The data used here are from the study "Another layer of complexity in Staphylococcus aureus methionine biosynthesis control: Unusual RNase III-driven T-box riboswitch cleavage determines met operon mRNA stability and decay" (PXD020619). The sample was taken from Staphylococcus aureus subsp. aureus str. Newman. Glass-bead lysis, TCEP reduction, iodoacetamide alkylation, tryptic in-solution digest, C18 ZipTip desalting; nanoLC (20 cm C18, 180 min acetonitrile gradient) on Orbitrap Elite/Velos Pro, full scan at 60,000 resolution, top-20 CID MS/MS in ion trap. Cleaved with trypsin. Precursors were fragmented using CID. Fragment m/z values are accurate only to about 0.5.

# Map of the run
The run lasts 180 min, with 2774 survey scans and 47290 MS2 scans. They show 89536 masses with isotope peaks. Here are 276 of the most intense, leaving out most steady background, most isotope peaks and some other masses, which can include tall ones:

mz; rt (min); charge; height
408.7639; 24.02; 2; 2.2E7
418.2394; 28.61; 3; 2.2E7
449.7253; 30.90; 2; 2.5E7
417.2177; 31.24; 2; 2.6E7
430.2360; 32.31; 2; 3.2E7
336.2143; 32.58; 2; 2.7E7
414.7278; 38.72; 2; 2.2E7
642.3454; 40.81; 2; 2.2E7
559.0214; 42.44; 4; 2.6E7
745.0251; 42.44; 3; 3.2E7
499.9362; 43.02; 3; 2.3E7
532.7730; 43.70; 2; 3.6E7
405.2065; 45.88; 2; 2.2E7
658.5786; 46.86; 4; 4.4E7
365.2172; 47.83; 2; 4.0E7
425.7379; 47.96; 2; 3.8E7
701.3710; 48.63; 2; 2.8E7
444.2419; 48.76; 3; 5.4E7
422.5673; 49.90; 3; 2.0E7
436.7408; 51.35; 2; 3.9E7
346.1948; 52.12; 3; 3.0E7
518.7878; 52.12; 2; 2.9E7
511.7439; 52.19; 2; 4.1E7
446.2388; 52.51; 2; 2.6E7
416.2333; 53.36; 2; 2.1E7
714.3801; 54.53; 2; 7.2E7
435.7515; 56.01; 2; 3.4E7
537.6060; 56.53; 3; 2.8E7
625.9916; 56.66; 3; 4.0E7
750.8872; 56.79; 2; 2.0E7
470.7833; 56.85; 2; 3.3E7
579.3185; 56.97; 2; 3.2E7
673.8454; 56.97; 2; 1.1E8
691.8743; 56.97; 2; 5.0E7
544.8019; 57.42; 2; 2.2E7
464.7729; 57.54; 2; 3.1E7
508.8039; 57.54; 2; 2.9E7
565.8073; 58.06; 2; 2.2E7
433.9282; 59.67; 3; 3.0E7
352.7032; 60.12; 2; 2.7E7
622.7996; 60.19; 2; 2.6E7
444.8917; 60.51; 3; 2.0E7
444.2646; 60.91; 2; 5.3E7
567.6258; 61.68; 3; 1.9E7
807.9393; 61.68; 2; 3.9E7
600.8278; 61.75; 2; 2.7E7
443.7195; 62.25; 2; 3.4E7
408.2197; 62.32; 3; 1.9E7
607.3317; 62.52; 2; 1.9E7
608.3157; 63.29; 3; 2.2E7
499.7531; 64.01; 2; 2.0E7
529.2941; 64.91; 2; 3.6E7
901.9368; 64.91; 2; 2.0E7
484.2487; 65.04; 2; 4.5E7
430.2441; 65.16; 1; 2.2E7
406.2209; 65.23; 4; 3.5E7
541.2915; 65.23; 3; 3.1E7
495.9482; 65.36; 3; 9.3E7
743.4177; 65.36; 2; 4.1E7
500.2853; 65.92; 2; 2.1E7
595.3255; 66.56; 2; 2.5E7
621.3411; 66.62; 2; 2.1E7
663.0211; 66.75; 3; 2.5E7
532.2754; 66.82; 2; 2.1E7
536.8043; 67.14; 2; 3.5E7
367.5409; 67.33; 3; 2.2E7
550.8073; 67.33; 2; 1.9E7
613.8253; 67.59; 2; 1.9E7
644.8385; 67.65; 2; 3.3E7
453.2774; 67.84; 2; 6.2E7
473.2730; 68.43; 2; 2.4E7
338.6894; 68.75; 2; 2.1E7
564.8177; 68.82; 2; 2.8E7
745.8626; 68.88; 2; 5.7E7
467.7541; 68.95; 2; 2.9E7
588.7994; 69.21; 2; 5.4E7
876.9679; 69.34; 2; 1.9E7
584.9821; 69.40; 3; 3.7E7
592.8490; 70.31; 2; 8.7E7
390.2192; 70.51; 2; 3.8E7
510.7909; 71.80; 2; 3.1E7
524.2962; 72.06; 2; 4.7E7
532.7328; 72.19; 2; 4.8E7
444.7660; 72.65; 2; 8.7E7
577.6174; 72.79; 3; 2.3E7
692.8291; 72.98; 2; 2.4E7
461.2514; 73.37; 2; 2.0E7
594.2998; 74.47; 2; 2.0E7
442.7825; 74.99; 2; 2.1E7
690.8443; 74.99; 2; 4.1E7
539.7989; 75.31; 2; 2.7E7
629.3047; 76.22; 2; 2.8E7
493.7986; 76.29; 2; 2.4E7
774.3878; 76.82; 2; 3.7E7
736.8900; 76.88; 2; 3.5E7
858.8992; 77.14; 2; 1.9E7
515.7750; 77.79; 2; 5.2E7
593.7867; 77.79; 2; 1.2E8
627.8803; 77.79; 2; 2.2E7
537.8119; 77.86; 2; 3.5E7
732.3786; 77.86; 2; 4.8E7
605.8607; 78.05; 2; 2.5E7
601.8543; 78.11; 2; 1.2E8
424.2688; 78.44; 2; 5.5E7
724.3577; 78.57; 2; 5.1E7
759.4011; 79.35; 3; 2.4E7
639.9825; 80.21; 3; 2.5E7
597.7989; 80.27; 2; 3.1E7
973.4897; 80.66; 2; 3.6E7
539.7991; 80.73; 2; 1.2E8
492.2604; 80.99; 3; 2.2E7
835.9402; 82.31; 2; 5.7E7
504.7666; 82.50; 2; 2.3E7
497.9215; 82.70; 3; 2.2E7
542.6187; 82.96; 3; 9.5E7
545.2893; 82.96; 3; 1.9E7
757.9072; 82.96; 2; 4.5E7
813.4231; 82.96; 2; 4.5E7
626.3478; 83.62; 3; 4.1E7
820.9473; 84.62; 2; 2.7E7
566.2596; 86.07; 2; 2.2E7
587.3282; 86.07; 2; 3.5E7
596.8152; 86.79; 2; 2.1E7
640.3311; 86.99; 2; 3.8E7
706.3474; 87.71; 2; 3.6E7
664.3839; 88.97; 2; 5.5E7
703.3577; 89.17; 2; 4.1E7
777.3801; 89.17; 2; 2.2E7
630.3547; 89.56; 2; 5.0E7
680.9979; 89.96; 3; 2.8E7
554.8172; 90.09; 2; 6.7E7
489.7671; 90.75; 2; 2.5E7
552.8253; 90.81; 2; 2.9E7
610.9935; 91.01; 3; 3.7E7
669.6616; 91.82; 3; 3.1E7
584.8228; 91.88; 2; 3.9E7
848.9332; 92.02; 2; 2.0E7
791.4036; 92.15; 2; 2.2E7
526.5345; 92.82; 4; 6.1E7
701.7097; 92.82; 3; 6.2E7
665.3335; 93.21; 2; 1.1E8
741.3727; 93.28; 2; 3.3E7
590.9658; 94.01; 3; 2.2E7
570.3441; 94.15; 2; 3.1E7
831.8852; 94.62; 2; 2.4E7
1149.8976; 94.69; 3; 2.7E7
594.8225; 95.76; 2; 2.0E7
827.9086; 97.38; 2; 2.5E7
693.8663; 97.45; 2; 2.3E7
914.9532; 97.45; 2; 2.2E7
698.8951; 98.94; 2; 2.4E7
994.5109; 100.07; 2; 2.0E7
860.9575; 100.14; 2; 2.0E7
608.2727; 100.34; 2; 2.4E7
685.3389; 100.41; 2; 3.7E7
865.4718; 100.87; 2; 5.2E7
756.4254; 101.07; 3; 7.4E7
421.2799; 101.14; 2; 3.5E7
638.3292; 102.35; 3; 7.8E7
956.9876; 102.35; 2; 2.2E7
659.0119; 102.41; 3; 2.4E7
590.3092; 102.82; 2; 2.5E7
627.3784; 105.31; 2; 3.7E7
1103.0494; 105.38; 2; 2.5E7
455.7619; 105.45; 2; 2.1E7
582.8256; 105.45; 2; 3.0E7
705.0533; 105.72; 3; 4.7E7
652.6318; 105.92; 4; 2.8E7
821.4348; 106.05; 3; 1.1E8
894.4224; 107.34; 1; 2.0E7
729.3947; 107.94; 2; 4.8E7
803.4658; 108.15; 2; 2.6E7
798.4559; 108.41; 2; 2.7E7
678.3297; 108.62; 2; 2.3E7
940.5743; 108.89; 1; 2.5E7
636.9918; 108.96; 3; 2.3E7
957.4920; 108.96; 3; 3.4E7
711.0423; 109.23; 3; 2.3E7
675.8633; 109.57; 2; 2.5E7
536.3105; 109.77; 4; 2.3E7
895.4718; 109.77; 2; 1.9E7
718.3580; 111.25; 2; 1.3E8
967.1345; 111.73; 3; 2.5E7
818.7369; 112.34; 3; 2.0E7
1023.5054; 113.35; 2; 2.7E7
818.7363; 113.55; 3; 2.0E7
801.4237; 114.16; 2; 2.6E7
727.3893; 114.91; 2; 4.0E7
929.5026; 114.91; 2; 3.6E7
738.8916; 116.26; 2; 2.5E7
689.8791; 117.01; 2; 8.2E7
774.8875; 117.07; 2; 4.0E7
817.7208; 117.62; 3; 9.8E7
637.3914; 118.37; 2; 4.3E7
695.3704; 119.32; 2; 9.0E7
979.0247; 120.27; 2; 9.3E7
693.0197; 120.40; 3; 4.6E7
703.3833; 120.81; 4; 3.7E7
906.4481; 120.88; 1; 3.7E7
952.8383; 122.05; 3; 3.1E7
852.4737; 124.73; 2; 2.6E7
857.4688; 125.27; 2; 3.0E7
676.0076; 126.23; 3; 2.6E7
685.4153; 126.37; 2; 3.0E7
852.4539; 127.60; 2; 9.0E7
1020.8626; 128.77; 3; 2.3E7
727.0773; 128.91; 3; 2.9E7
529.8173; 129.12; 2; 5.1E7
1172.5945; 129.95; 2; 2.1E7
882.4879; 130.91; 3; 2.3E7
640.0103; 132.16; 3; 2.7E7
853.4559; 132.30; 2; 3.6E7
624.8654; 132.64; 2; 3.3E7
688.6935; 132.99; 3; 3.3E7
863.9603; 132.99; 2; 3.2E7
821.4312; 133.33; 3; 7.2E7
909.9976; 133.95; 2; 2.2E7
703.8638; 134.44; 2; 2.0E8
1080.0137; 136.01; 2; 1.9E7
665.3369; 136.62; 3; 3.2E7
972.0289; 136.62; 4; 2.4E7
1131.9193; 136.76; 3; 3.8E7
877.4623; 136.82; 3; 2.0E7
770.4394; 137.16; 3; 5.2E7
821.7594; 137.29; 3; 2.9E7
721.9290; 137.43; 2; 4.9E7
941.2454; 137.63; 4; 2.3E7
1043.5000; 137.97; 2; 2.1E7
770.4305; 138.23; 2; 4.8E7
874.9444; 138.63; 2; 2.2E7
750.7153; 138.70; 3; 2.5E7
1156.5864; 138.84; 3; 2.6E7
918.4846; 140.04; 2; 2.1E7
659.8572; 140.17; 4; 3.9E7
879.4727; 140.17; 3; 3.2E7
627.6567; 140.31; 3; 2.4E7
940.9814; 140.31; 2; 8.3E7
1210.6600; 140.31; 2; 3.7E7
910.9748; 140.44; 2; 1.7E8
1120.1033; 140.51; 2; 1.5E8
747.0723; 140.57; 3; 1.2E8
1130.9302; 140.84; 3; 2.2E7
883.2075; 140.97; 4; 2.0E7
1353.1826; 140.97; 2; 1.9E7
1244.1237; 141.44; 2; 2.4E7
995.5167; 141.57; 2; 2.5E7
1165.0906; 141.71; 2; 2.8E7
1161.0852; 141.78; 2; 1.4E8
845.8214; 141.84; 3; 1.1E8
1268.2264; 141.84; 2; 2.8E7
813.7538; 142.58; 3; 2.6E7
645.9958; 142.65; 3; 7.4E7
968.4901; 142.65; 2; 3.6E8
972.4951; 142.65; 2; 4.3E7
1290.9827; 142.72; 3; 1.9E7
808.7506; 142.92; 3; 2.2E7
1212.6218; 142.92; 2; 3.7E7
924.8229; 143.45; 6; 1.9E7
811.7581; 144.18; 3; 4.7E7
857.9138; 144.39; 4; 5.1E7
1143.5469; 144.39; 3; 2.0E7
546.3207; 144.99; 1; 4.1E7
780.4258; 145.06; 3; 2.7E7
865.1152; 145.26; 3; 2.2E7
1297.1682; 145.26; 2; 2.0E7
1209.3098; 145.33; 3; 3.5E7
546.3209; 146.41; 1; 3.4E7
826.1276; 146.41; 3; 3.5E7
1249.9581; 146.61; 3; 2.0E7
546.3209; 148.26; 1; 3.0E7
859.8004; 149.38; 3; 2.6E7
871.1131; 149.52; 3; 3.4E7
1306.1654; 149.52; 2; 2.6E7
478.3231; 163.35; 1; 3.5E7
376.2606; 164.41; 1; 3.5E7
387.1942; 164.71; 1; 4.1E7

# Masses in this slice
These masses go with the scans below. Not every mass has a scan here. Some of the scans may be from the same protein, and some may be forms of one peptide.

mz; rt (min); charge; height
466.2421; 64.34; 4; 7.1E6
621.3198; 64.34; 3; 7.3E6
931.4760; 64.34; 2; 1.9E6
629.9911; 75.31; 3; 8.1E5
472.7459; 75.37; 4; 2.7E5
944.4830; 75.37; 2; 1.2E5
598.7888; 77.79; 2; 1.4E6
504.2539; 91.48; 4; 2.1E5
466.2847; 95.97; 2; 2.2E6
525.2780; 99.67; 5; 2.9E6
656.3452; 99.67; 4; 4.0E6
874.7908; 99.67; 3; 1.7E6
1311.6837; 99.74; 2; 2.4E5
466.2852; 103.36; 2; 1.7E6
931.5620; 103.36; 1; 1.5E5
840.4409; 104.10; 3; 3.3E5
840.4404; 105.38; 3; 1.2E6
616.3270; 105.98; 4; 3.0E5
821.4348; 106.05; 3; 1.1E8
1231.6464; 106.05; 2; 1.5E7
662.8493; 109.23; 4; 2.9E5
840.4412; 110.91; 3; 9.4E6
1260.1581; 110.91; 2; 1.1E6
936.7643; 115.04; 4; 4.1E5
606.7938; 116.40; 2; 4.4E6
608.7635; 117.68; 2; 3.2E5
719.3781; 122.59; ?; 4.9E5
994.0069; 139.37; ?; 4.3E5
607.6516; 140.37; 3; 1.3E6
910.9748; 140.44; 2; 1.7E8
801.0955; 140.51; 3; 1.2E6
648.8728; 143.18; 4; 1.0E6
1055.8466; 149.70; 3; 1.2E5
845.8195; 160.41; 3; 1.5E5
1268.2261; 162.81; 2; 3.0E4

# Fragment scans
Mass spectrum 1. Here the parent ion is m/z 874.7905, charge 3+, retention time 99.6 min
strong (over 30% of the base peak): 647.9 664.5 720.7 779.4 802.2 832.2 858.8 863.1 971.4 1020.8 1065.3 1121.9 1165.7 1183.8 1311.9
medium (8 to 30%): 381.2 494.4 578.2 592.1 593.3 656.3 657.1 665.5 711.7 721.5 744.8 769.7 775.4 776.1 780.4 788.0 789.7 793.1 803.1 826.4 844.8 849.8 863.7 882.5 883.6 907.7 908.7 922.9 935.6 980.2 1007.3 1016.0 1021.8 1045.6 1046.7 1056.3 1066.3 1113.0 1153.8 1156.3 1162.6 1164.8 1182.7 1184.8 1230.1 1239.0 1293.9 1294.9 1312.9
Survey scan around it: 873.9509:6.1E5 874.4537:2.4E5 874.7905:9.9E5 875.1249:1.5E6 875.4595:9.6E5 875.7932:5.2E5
Peak identities: y3 at 381.2, y4 at 494.4, b10++ at 592.1, b11++ or y11++ at 656.3, y6 at 664.5, y6 iso1 at 665.5, b12++ at 720.7, y7 at 779.4, y7 iso1 at 780.4, y13++ at 789.7, b13-H2O++ at 793.1, b13++ at 802.2, y21+++ at 832.2, b14-H2O++ at 849.8, b14++ at 858.8, b8 at 882.5, b8 iso1 at 883.6, y8 at 907.7, y8 iso1 at 908.7, y15++ at 935.6, b16++ at 980.2, y9 at 1020.8, y9 iso1 at 1021.8, b9 at 1045.6, b9 iso1 at 1046.7, b18-H2O++ at 1056.3, b18++ at 1065.3, b19++ at 1121.9, b20-H2O++ at 1156.3, b10 at 1182.7, y10 at 1183.8, y10 iso1 at 1184.8, b21++ at 1239.0, y11 at 1311.9, y11 iso1 at 1312.9
Match: EGLPLRSEYHEQYLKDAVLSFK
Confidence: 0.99
Source protein: 5-methyltetrahydropteroyltriglutamate--homocysteine methyltransferase (metE, A6QE38)

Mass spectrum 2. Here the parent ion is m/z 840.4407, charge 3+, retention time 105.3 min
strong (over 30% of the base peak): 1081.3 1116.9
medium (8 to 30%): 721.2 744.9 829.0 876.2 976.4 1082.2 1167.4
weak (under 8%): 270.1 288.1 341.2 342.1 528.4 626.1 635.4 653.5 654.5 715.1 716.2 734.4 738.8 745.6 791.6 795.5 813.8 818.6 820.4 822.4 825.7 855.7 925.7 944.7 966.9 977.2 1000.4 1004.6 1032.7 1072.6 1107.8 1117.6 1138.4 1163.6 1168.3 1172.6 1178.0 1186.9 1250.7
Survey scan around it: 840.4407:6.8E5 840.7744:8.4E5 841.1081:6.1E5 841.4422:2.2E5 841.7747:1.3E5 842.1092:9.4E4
Peak identities: b3-H2O at 341.2, y4 at 528.4, y19+++ at 721.2, y20+++ or y13-H2O++ at 744.9, y15++ at 876.2, y16++ at 925.7, y8 at 944.7, y17++ at 976.4, y18++ at 1032.7, y19++ at 1081.3, y20-H2O++ at 1107.8, y20++ at 1116.9, y21++ at 1167.4
Match: WTAPLTVDETVYAQSLTDK(cam)PVK
Confidence: 0.40
Next best: WTAPLTVDETVYAQSLTD(cam)KPVK (0.25)
Source protein: 5-methyltetrahydropteroyltriglutamate--homocysteine methyltransferase (metE, A6QE38), if the peptide is right

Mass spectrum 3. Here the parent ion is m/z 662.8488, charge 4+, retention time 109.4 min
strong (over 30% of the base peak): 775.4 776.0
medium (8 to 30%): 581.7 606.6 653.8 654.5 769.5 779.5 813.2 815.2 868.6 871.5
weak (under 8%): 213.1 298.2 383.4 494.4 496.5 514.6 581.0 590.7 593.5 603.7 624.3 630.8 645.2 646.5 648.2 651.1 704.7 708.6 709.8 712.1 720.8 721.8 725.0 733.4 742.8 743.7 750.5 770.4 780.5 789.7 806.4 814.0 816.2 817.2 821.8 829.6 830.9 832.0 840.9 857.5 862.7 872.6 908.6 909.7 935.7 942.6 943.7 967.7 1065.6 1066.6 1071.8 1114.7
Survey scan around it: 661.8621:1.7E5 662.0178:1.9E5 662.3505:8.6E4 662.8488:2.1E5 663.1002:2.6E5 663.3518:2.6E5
Compared with scan 1, this peptide measures about 26.02 Da heavier. Recurring here: that scan's y4. Shifted by that mass, divided by the ion's charge: that scan's b8 to 908.6, b12++ to 733.4, b13++ to 815.2.
Peak identities: b2 at 213.1, a3 at 298.2, y4 at 494.4, y5 at 593.5, y6-H2O at 646.5, b12++ at 733.4, y19-H2O+++ or y19-NH3+++ at 769.5, y19+++ at 775.4, y7 or b7 at 779.5, y20+++ at 813.2, b13++ at 815.2, b8 at 908.6, b8 iso1 at 909.7
Match: (+26)-EGLPLRSEYHEQYLKDAVLSFK
Confidence: 0.70
Source protein: 5-methyltetrahydropteroyltriglutamate--homocysteine methyltransferase (metE, A6QE38), if the peptide is right

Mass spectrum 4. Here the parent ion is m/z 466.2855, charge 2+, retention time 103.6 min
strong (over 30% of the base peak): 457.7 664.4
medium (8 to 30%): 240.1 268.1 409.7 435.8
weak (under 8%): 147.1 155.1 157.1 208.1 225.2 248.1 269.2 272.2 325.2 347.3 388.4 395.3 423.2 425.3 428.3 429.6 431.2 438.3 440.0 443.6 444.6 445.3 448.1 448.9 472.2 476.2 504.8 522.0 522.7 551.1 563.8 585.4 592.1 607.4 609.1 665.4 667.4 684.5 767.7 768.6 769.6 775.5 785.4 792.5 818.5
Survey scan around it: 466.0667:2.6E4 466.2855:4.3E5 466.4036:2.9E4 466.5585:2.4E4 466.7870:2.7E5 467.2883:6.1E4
Peak identities: a2 at 240.1, y2 at 248.1, b2 at 268.1, b3 at 325.2, y3 at 347.3, p-H2O++ at 457.7, b4 at 472.2, b5 at 585.4, y5 at 607.4, y6 at 664.4, y6 iso1 at 665.4, b6 at 684.5, b7-NH3 at 768.6, b7-NH3 iso1 at 769.6, y7-NH3 at 775.5
Match: (+26)-LQGFLVTK
Confidence: 0.85
Source protein: 5-methyltetrahydropteroyltriglutamate--homocysteine methyltransferase (metE, A6QE38)

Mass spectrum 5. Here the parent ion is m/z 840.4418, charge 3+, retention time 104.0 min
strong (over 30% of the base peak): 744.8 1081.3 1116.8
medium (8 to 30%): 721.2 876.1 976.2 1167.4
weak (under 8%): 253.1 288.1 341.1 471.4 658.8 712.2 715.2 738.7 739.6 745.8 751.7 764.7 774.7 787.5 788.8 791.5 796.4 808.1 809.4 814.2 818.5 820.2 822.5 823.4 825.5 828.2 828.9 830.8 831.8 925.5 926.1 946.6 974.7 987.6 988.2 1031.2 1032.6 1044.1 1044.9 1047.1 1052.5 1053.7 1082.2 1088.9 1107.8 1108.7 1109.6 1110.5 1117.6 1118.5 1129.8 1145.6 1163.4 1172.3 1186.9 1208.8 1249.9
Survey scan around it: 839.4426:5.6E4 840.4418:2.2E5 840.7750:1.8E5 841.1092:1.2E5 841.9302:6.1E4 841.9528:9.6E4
Peak identities: b3-H2O at 341.1, y4 at 471.4, y19+++ at 721.2, y20+++ at 744.8, y15++ at 876.1, y16++ at 925.5, y17++ at 976.2, y18++ at 1032.6, y19++ at 1081.3, y20++ at 1116.8, y21++ at 1167.4
Match: WTAPLTVDETVYAQSLTD(cam)KPVK
Confidence: 0.30
Next best: WTAPLTVDE(cam)TVYAQSLTDKPVK (0.25); WTAPLTVD(cam)ETVYAQSLTDKPVK (0.10)
Source protein: 5-methyltetrahydropteroyltriglutamate--homocysteine methyltransferase (metE, A6QE38), if the peptide is right

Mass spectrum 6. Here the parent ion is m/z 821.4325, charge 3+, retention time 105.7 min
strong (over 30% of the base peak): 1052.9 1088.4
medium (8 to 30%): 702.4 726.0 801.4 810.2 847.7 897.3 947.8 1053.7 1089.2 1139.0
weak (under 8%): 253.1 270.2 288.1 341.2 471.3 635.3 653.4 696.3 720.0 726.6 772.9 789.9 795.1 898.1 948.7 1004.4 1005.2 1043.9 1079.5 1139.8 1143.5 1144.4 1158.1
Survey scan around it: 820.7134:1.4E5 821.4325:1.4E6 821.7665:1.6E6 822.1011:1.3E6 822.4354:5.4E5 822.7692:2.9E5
Peak identities: b3-H2O at 341.2, y19-H2O+++ at 696.3, y19+++ at 702.4, y15++ at 847.7, y16++ at 897.3, y17++ at 947.8, y18++ at 1004.4, y19++ at 1052.9, y20++ at 1088.4, y21++ at 1139.0
Match: WTAPLTVDETVYAQSLTDKPVK
Confidence: 0.90
Source protein: 5-methyltetrahydropteroyltriglutamate--homocysteine methyltransferase (metE, A6QE38)

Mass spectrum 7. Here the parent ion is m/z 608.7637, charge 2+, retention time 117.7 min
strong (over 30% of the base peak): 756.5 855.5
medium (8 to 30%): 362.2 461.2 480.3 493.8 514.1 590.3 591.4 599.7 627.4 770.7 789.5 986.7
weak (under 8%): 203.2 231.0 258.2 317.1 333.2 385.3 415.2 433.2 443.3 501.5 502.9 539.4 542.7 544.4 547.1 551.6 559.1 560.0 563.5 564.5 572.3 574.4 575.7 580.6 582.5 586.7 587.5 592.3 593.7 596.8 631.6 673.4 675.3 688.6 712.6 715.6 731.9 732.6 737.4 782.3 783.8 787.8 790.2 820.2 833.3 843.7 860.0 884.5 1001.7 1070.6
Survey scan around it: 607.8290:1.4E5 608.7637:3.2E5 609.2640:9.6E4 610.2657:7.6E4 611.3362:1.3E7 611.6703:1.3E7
Peak identities: a2 at 203.2, y2-H2O at 258.2, y3 at 333.2, b3 at 362.2, a4 at 433.2, b4 at 461.2, y4 at 480.3, y8++ at 493.8, b5-H2O at 572.3, b5 at 590.3, b5 iso1 at 591.4, p-H2O++ at 599.7, y5 at 627.4, b6 at 737.4, y6 at 756.5, y7 at 855.5, b7 at 884.5, y8 at 986.7, b9 at 1070.6
Match: N(deam)DMVEFFGEK
Confidence: 0.98
Source protein: 5-methyltetrahydropteroyltriglutamate--homocysteine methyltransferase (metE, A6QE38)

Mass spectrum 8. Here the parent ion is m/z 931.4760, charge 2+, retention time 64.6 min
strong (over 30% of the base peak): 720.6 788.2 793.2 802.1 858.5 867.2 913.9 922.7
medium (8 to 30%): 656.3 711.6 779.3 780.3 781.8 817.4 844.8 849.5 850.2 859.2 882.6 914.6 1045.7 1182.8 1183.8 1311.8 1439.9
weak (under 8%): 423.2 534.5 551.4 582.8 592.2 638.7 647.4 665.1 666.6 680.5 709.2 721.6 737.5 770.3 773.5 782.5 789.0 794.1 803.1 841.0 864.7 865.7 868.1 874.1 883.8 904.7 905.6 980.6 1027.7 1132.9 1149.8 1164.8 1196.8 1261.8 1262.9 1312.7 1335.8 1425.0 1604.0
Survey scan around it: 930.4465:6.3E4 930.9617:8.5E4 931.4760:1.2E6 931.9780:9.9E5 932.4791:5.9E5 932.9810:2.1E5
Relative to scan 1, the neutral mass is about 760.41 Da lighter. The peaks in common include scan 1's b8, b9, b10, b12++, b13++ and b14++. Shifted by that mass: scan 1's y10 to 423.2 (y3 here), y11 to 551.4 (y4 here).
Peak identities: y3 at 423.2, y4-NH3 at 534.5, y4 at 551.4, a6 at 638.7, b6 at 666.6, y5 at 680.5, b12-H2O++ at 711.6, b12++ at 720.6, y12++ at 781.8, b13++ at 802.1, y6 at 817.4, b14++ at 858.5, b8-H2O at 864.7, b8-NH3 at 865.7, y14++ at 867.2, b8 at 882.6, b8 iso1 at 883.8, p-H2O++ at 922.7, y7 at 980.6, b9-H2O at 1027.7, b9 at 1045.7, b10-H2O at 1164.8, b10 at 1182.8, b10 iso1 at 1183.8, y9 at 1196.8, b11 at 1311.8, b11 iso1 at 1312.7, y10-NH3 at 1335.8, b12 at 1439.9
Match: EGLPLRSEYHEQYLK
Confidence: 0.99
Source protein: 5-methyltetrahydropteroyltriglutamate--homocysteine methyltransferase (metE, A6QE38)

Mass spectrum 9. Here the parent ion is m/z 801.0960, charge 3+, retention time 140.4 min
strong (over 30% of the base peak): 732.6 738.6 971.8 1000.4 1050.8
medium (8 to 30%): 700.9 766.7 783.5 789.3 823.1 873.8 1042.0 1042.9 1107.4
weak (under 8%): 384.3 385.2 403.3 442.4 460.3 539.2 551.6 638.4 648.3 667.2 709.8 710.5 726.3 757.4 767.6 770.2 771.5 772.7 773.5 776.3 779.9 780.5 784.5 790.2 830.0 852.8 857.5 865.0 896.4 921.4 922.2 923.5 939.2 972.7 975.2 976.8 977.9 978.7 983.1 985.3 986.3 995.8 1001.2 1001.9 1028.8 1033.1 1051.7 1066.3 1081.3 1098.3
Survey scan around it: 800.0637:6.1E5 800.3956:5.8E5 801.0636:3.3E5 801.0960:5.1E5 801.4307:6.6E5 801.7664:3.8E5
Peak identities: b4 at 403.3, b5 at 460.3, b7-H2O at 638.4, y18+++ or y11-H2O++ at 700.9, y19-H2O+++ at 732.6, y19+++ at 738.6, b8 at 757.4, y12++ at 766.7, y13++ at 823.1, y14++ at 873.8, y16++ at 971.8, y17++ at 1000.4, y18-NH3++ or y18-H2O++ at 1042.0, y18++ at 1050.8, y19++ at 1107.4
Match: GMLTGPVTILNWSFERVDLPR
Confidence: 0.99
Source protein: 5-methyltetrahydropteroyltriglutamate--homocysteine methyltransferase (metE, A6QE38)

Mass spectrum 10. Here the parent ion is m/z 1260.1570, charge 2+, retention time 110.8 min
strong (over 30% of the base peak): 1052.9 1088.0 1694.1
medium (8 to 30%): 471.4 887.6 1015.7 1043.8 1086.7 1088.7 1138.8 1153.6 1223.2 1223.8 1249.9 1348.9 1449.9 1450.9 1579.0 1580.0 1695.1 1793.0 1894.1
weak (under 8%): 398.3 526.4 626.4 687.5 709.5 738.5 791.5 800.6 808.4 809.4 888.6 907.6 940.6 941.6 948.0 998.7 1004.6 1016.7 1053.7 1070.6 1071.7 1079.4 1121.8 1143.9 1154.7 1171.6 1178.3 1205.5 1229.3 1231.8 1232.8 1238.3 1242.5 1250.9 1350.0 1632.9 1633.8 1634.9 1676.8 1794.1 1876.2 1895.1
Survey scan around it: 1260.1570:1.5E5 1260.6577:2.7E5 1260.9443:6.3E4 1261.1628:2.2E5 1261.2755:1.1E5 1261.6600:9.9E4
Against scan 6, the neutral mass is about 57.02 Da heavier. Shared peaks include scan 6's y19++, y20++ and y21++.
Peak identities: b3-H2O at 398.3, y4 at 471.4, b5 at 626.4, y6 at 687.5, b6-H2O at 709.5, y7 at 800.6, b7-H2O at 808.4, b7-H2O iso1 at 809.4, y8 at 887.6, y8 iso1 at 888.6, b8 at 941.6, y9-NH3 at 998.7, y9 at 1015.7, y9 iso1 at 1016.7, y19-H2O++ at 1043.8, y19++ at 1052.9, b9 at 1070.6, y10 at 1086.7, y20++ at 1088.0, y21++ at 1138.8, b10-H2O at 1153.6, b10-H2O iso1 at 1154.7, b10 at 1171.6, y11-H2O at 1231.8, y11 at 1249.9, y11 iso1 at 1250.9, y12 at 1348.9, y12 iso1 at 1350.0, y13 at 1449.9, y14 at 1579.0, y14 iso1 at 1580.0, b14 at 1632.9, b14 iso1 at 1633.8, y15 at 1694.1, y15 iso1 at 1695.1, y16 at 1793.0, y16 iso1 at 1794.1, y17 at 1894.1, y17 iso1 at 1895.1
Match: (cam)-WTAPLTVDETVYAQSLTDKPVK
Confidence: 0.80
Source protein: 5-methyltetrahydropteroyltriglutamate--homocysteine methyltransferase (metE, A6QE38), if the peptide is right

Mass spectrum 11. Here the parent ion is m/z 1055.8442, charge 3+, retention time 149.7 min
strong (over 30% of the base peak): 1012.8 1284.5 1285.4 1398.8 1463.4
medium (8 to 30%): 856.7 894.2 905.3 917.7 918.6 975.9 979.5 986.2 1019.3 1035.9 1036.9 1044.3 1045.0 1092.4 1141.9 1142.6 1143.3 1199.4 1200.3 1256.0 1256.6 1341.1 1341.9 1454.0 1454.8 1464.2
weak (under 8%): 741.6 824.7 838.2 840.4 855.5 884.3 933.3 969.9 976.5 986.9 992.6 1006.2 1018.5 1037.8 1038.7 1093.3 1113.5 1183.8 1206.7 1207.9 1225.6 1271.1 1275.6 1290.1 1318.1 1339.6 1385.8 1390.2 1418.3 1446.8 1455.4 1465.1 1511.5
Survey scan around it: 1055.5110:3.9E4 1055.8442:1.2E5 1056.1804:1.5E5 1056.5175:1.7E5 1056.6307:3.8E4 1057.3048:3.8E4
Peak identities: y7 at 855.5, y22+++ at 856.7, b8 at 884.3, y23+++ at 894.2, y15++ at 917.7, b17++ or y25+++ at 975.9, y16++ at 986.2, y17++ at 1035.9, y18++ at 1092.4, y19++ at 1141.9, y20++ at 1199.4, y21++ at 1256.0, y22++ at 1284.5, y23++ at 1341.1
Match: IQEDIGLDVLVHGEFERNDMVEFFGEK
Confidence: 0.99
Source protein: 5-methyltetrahydropteroyltriglutamate--homocysteine methyltransferase (metE, A6QE38)

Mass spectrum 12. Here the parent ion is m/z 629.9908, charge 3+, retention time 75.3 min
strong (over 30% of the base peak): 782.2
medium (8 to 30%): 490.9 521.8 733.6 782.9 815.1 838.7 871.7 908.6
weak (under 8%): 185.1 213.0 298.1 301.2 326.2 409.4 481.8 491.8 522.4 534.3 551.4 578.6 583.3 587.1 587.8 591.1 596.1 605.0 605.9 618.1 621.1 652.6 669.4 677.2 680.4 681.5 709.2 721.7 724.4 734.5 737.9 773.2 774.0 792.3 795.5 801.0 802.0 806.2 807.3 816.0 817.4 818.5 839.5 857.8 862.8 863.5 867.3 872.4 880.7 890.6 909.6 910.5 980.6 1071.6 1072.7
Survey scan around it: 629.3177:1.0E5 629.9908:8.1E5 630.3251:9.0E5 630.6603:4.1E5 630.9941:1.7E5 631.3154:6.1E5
Compared with scan 8, the neutral mass is about 26.01 Da heavier. Recurring here: scan 8's y4, y5, y6 and y12++. Shifted by that mass, divided by the ion's charge: that scan's b8 to 908.6, b9 to 1071.6, b13++ to 815.1, b14++ to 871.7.
Peak identities: b2 at 213.0, a3 at 298.1, y6++ at 409.4, y7++ at 490.9, y12+++ at 521.8, y4 at 551.4, b10++ at 605.0, b11++ at 669.4, y5 at 680.4, y5 iso1 at 681.5, y11++ or b12++ at 733.6, y12++ at 782.2, b13++ at 815.1, y6 at 817.4, y13++ at 838.7, b14++ at 871.7, b8 at 908.6, b8 iso1 at 909.6, b9 at 1071.6, b9 iso1 at 1072.7
Match: (+26)-EGLPLRSEYHEQYLK
Confidence: 0.90
Source protein: 5-methyltetrahydropteroyltriglutamate--homocysteine methyltransferase (metE, A6QE38)

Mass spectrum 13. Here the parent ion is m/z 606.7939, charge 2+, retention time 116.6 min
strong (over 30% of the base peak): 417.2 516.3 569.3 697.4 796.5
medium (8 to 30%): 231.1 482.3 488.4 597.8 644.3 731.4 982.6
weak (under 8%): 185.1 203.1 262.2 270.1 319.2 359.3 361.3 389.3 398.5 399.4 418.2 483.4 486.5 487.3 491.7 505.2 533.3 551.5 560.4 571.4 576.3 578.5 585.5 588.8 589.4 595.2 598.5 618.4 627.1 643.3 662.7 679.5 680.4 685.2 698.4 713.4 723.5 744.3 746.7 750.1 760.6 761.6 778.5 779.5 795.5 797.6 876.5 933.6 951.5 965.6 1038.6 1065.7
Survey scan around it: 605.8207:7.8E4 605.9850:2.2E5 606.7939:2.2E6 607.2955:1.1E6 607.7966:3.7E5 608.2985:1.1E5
Peak identities: none made
Match: unknown

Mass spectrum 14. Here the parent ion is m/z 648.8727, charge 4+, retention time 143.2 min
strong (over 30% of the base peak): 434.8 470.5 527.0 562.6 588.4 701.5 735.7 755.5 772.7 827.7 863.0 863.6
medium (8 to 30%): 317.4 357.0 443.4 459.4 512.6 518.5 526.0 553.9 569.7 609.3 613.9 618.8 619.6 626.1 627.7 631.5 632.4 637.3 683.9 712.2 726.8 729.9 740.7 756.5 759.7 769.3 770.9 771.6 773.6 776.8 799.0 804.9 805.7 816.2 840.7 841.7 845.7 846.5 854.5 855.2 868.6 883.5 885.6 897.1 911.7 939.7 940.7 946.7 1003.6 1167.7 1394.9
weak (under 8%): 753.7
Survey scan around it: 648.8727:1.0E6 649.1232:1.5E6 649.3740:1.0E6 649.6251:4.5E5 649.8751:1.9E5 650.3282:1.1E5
Peak identities: y3 at 317.4, b7++ at 434.8, y9++ at 443.4, y5 at 459.4, b8++ at 470.5, b9++ at 527.0, b10++ at 562.6, y6 at 588.4, y7 at 701.5, y14++ at 735.7, b13++ at 740.7, b6 at 755.5, b6 iso1 at 756.5, y15++ at 770.9, y8 at 772.7, y8 iso1 at 773.6, y16++ at 827.7, b15-H2O++ at 845.7, y17++ at 863.0, b7 at 868.6, y9 at 885.6, b8 at 939.7, b8 iso1 at 940.7, b17++ at 946.7
Match: (cam)-KVVQDQIALAINEEVLALEAAGIK
Confidence: 0.50
Next best: KVVQD(cam)QIALAINEEVLALEAAGIK (0.05)
Source protein: 5-methyltetrahydropteroyltriglutamate--homocysteine methyltransferase (metE, A6QE38), if the peptide is right

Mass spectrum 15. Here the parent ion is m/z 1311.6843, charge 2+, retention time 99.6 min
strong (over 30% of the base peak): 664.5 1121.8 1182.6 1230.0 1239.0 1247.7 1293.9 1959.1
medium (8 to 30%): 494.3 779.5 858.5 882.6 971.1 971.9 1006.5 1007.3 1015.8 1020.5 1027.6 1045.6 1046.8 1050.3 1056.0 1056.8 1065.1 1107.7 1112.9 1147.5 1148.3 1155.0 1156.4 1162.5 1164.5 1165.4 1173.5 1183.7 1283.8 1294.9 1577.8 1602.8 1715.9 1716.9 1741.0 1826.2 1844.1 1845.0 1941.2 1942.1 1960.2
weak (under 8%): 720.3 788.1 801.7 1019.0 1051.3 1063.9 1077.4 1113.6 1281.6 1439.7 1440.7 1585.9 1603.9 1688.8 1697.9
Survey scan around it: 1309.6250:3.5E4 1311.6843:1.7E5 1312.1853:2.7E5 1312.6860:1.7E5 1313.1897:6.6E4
Same neutral mass as scan 1, in a different charge state and at about the same time. Recurring here: scan 1's b18++, b19++, b21++, y4, y6, y7, y9 and y10.
Peak identities: y4 at 494.3, y6 at 664.5, b12++ at 720.3, y7 at 779.5, b14++ at 858.5, b8 at 882.6, b17++ at 1015.8, y9 at 1020.5, b9-H2O at 1027.6, b9 at 1045.6, b18++ at 1065.1, y18++ at 1113.6, b19++ at 1121.8, y19++ at 1162.5, b20++ at 1165.4, b10 at 1182.6, y10 at 1183.7, b21++ at 1239.0, b12 at 1439.7, y12 at 1440.7, b13-NH3 at 1585.9, b13 at 1602.8, b13 iso1 at 1603.9, b14-H2O at 1697.9, b14 at 1715.9, b14 iso1 at 1716.9, y14 at 1741.0, b15 at 1844.1, b15 iso1 at 1845.0, b16 at 1959.1, b16 iso1 at 1960.2
Match: EGLPLRSEYHEQYLKDAVLSFK
Confidence: 0.99
Source protein: 5-methyltetrahydropteroyltriglutamate--homocysteine methyltransferase (metE, A6QE38)

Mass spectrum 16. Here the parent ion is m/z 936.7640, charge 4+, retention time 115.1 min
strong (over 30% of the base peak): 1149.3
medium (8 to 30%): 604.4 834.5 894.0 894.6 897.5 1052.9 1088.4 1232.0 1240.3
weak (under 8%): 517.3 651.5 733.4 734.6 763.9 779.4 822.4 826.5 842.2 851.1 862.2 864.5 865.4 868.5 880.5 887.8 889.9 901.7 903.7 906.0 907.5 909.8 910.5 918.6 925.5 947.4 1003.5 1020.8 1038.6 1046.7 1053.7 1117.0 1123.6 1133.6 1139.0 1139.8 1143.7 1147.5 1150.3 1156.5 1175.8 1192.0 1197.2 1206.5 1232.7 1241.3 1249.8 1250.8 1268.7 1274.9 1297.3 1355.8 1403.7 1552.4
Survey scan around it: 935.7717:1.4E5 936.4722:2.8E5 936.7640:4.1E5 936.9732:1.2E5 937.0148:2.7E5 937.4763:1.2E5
Peak identities: y24+++ or y16++ at 897.5, b17++ at 925.5, y19++ at 1052.9, y20++ at 1088.4, y31+++ at 1149.3, y22++ at 1232.0, y11 at 1249.8, y11 iso1 at 1250.8
Match: AVKPPIIYGDVKWTAPLTVDETVYAQSLTDKPVK via the M+1 peak
Confidence: 0.85
Source protein: 5-methyltetrahydropteroyltriglutamate--homocysteine methyltransferase (metE, A6QE38)

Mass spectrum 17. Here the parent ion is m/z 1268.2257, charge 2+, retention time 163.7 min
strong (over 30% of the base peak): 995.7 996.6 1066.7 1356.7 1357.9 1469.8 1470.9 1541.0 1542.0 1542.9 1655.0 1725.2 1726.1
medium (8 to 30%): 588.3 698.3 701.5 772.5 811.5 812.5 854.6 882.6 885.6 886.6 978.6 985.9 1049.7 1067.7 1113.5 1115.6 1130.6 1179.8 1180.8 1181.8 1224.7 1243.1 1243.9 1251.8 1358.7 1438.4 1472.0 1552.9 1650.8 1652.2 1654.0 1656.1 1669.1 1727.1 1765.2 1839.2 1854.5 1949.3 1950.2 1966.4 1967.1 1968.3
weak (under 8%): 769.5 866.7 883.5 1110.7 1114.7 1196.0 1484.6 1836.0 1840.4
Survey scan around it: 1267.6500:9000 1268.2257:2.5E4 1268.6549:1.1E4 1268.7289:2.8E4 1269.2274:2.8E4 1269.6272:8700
Peak identities: y6 at 588.3, b6 at 698.3, y7 at 701.5, y8 at 772.5, b7 at 811.5, a8 at 854.6, b8 at 882.6, b8 iso1 at 883.5, y9 at 885.6, b9-NH3 at 978.6, b9 at 995.7, b10-NH3 at 1049.7, b10 at 1066.7, b10 iso1 at 1067.7, y11 at 1113.5, b11 at 1179.8, y12-H2O at 1224.7, y13 at 1356.7, y14 at 1469.8, y15 at 1541.0, b15 at 1650.8, y16 at 1654.0, y17 at 1725.2, y19 at 1966.4
Match: KVVQDQIALAINEEVLALEAAGIK
Confidence: 0.99
Source protein: 5-methyltetrahydropteroyltriglutamate--homocysteine methyltransferase (metE, A6QE38)

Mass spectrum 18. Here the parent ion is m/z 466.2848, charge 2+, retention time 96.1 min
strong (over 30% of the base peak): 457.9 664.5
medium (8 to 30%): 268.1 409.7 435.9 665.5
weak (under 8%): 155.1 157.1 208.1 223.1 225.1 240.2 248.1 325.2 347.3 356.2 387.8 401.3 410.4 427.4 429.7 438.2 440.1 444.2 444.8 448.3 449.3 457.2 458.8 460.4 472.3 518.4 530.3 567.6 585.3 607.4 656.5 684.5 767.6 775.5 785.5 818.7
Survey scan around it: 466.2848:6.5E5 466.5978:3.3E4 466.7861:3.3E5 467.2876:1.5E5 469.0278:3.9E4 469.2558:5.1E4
Peak identities: none made
Match: no peptide assigned

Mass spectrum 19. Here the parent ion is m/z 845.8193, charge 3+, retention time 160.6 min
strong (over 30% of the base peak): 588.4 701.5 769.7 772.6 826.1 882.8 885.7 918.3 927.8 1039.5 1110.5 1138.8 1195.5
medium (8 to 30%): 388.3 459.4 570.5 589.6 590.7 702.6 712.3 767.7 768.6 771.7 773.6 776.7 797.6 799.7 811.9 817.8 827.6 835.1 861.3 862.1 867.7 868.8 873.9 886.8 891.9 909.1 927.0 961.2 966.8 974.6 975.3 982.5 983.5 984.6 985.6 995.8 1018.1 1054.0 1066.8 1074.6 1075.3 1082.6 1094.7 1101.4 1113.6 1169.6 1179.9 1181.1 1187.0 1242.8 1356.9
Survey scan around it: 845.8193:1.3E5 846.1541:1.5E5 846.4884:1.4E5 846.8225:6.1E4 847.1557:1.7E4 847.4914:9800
The same neutral mass as scan 17, in a different charge state, but 3 min earlier. Shared peaks include scan 17's b10, b11, y6, y7, y8, y9, y11 and y13.
Peak identities: y4 at 388.3, y5 at 459.4, b5 or y6-H2O at 570.5, y6 at 588.4, y6 iso1 at 589.6, y7 at 701.5, y7 iso1 at 702.6, b13++ at 712.3, b14-H2O++ at 767.7, y8 at 772.6, y8 iso1 at 773.6, b14++ at 776.7, b15++ at 826.1, y16++ at 827.6, b16++ or b8 at 882.8, y9 at 885.7, y9 iso1 at 886.8, b17-H2O++ at 909.1, b17++ at 918.3, b18++ or y19-H2O++ at 974.6, y19++ at 983.5, y10 at 984.6, y10 iso1 at 985.6, b9 at 995.8, b19++ at 1039.5, b10 at 1066.8, b20++ at 1074.6, b21-H2O++ at 1101.4, b21++ at 1110.5, y11 at 1113.6, b22++ at 1138.8, b11 at 1179.9, b11 iso1 at 1181.1, b23++ at 1195.5, y12 at 1242.8, y13 at 1356.9
Match: KVVQDQIALAINEEVLALEAAGIK
Confidence: 0.99
Source protein: 5-methyltetrahydropteroyltriglutamate--homocysteine methyltransferase (metE, A6QE38)

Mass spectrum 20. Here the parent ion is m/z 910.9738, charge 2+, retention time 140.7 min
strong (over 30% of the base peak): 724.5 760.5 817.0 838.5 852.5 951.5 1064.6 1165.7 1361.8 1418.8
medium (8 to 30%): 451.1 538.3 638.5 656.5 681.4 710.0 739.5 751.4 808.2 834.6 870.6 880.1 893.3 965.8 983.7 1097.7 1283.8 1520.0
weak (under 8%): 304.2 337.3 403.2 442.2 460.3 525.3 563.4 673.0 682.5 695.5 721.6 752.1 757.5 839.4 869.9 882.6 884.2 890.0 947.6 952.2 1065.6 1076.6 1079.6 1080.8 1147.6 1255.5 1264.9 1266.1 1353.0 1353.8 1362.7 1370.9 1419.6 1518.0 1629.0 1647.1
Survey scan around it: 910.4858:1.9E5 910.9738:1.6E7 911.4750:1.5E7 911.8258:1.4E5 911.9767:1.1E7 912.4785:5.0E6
Against scan 9, the neutral mass is about 580.33 Da lighter. The peaks in common include scan 9's b4, b5 and b8. Shifted by that mass, divided by the ion's charge: scan 9's y16++ to 681.4 (y11++ here), y17++ to 710.0 (y12++ here), y18++ to 760.5 (y13++ here), y19++ to 817.0 (y14++ here).
Peak identities: y2 at 304.2, b4 at 403.2, b5-H2O at 442.2, y3 at 451.1, b5 at 460.3, y4 at 538.3, b7-H2O at 638.5, b7 at 656.5, y11++ at 681.4, y12++ at 710.0, y5 at 724.5, b8-H2O at 739.5, b8 at 757.5, y13++ at 760.5, y14-H2O++ at 808.2, y14++ at 817.0, y6 at 838.5, y6 iso1 at 839.4, b9-H2O at 852.5, b9 at 870.6, y15++ at 882.6, y7 at 951.5, b10 at 983.7, y8 at 1064.6, y8 iso1 at 1065.6, b11-H2O at 1079.6, b11 at 1097.7, y9-H2O at 1147.6, y9 at 1165.7, b12 at 1283.8, y11 at 1361.8, y11 iso1 at 1362.7, b13 at 1370.9, y12 at 1418.8, b14 at 1518.0, y13 at 1520.0, b15-H2O at 1629.0
Match: GMLTGPVTILNWSFER
Confidence: 0.99
Source protein: 5-methyltetrahydropteroyltriglutamate--homocysteine methyltransferase (metE, A6QE38)

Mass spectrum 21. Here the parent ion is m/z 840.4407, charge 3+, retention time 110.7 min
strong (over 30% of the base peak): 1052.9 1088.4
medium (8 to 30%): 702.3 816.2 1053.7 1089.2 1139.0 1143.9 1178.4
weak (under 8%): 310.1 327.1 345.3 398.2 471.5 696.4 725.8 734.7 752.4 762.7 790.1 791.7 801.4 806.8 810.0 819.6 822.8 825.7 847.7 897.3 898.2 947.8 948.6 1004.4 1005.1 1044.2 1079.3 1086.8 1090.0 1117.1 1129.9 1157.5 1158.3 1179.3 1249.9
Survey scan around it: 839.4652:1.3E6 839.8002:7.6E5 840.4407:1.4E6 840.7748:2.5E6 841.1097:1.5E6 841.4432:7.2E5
Relative to scan 6, the neutral mass is about 57.02 Da heavier. Shared peaks include scan 6's y15++, y16++, y17++, y18++, y19++, y19+++, y20++ and y21++.
Peak identities: b2-H2O at 327.1, b3-H2O at 398.2, y19+++ at 702.3, y14++ at 790.1, y15++ at 847.7, y16++ at 897.3, y17++ at 947.8, y18++ at 1004.4, y19++ at 1052.9, y20++ at 1088.4, y21++ at 1139.0, b21-H2O++ at 1178.4
Match: (cam)-WTAPLTVDETVYAQSLTDKPVK
Confidence: 0.80
Source protein: 5-methyltetrahydropteroyltriglutamate--homocysteine methyltransferase (metE, A6QE38), if the peptide is right

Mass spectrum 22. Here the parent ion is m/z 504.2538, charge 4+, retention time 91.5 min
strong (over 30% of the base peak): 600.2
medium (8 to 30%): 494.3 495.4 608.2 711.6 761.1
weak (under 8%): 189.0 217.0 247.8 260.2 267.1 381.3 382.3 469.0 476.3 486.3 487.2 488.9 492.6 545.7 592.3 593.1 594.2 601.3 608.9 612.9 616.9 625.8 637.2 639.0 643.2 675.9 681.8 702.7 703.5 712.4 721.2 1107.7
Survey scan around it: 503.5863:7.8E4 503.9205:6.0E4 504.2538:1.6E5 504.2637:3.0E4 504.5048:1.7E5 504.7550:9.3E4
Peak identities: y3 at 381.3, y3 iso1 at 382.3, y4 at 494.3, y10++ at 592.3, b11++ at 711.6, b12++ at 761.1
Match: (cam)-SEYHEQYLKDAVLSFK
Confidence: 0.40
Next best: SEYH(cam)EQYLKDAVLSFK (0.30)
Source protein: 5-methyltetrahydropteroyltriglutamate--homocysteine methyltransferase (metE, A6QE38), if the peptide is right

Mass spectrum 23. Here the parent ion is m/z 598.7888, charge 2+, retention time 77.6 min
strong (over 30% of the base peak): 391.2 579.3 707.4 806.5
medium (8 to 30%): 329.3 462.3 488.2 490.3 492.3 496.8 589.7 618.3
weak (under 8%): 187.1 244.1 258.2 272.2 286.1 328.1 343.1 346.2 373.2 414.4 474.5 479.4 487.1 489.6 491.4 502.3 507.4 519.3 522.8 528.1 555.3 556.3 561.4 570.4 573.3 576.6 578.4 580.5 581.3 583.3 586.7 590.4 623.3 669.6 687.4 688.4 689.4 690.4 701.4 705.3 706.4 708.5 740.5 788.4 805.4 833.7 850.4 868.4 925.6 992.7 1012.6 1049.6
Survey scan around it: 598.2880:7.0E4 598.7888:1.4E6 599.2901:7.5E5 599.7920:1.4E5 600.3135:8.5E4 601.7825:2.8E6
Peak identities: b2-H2O at 187.1, y2 at 272.2, y3 at 329.3, b3-H2O at 373.2, b3 at 391.2, a4 at 462.3, b4 at 490.3, b4 iso1 at 491.4, y4 at 492.3, y8++ at 496.8, y5 at 579.3, y5 iso1 at 580.5, p-H2O++ at 589.7, b5 at 618.3, y6-H2O at 689.4, y6-NH3 at 690.4, b6 at 705.3, y6 at 707.4, y6 iso1 at 708.5, y7-H2O at 788.4, y7 at 806.5, b7 at 868.4, b8 at 925.6, y9 at 1049.6
Match: FGWVQSYGSR(+10)
Confidence: 0.99
Source protein: 5-methyltetrahydropteroyltriglutamate--homocysteine methyltransferase (metE, A6QE38)

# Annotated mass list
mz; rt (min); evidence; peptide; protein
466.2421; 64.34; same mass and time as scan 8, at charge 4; EGLPLRSEYHEQYLK; metE
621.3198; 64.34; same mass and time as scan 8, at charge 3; EGLPLRSEYHEQYLK; metE
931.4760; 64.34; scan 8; EGLPLRSEYHEQYLK; metE
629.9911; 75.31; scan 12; (+26)-EGLPLRSEYHEQYLK; metE
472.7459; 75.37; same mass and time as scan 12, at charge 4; (+26)-EGLPLRSEYHEQYLK; metE
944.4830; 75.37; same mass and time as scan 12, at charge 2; (+26)-EGLPLRSEYHEQYLK; metE
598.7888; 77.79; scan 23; FGWVQSYGSR(+10); metE
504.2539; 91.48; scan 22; (cam)-SEYHEQYLKDAVLSFK (only a guess); metE, if the peptide is right
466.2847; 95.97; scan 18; not assigned; -
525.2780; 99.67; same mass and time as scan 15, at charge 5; EGLPLRSEYHEQYLKDAVLSFK; metE
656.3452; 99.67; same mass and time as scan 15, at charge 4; EGLPLRSEYHEQYLKDAVLSFK; metE
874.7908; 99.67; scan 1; EGLPLRSEYHEQYLKDAVLSFK; metE
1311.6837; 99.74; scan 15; EGLPLRSEYHEQYLKDAVLSFK; metE
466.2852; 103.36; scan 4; (+26)-LQGFLVTK; metE
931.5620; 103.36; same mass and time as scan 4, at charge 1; (+26)-LQGFLVTK; metE
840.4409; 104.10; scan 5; WTAPLTVDETVYAQSLTD(cam)KPVK (only a guess); metE, if the peptide is right
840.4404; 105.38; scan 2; WTAPLTVDETVYAQSLTDK(cam)PVK (only a guess); metE, if the peptide is right
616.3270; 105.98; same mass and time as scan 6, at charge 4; WTAPLTVDETVYAQSLTDKPVK; metE
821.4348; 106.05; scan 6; WTAPLTVDETVYAQSLTDKPVK; metE
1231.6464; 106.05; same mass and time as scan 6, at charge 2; WTAPLTVDETVYAQSLTDKPVK; metE
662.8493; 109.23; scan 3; (+26)-EGLPLRSEYHEQYLKDAVLSFK (uncertain); metE, if the peptide is right
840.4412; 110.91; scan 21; (cam)-WTAPLTVDETVYAQSLTDKPVK (uncertain); metE, if the peptide is right
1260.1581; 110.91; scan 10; (cam)-WTAPLTVDETVYAQSLTDKPVK (uncertain); metE, if the peptide is right
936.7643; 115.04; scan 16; AVKPPIIYGDVKWTAPLTVDETVYAQSLTDKPVK via the M+1 peak; metE
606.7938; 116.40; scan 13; not assigned; -
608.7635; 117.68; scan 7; N(deam)DMVEFFGEK; metE
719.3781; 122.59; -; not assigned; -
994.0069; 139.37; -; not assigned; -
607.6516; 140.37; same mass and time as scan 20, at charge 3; GMLTGPVTILNWSFER; metE
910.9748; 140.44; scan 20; GMLTGPVTILNWSFER; metE
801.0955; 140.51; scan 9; GMLTGPVTILNWSFERVDLPR; metE
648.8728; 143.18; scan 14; (cam)-KVVQDQIALAINEEVLALEAAGIK (only a guess); metE, if the peptide is right
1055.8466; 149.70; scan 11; IQEDIGLDVLVHGEFERNDMVEFFGEK; metE
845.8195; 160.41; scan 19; KVVQDQIALAINEEVLALEAAGIK; metE
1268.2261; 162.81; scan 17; KVVQDQIALAINEEVLALEAAGIK; metE

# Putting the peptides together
- Scans 1, 4, 6, 7, 8, 9, 11, 12, 15, 16, 17, 19, 20 and 23: 11 peptides of 5-methyltetrahydropteroyltriglutamate--homocysteine methyltransferase (metE, A6QE38). These scans cover residues 460-583 and 594-615 of its 742 residues. Scans 2, 3, 5, 10, 14, 21 and 22 may belong here too.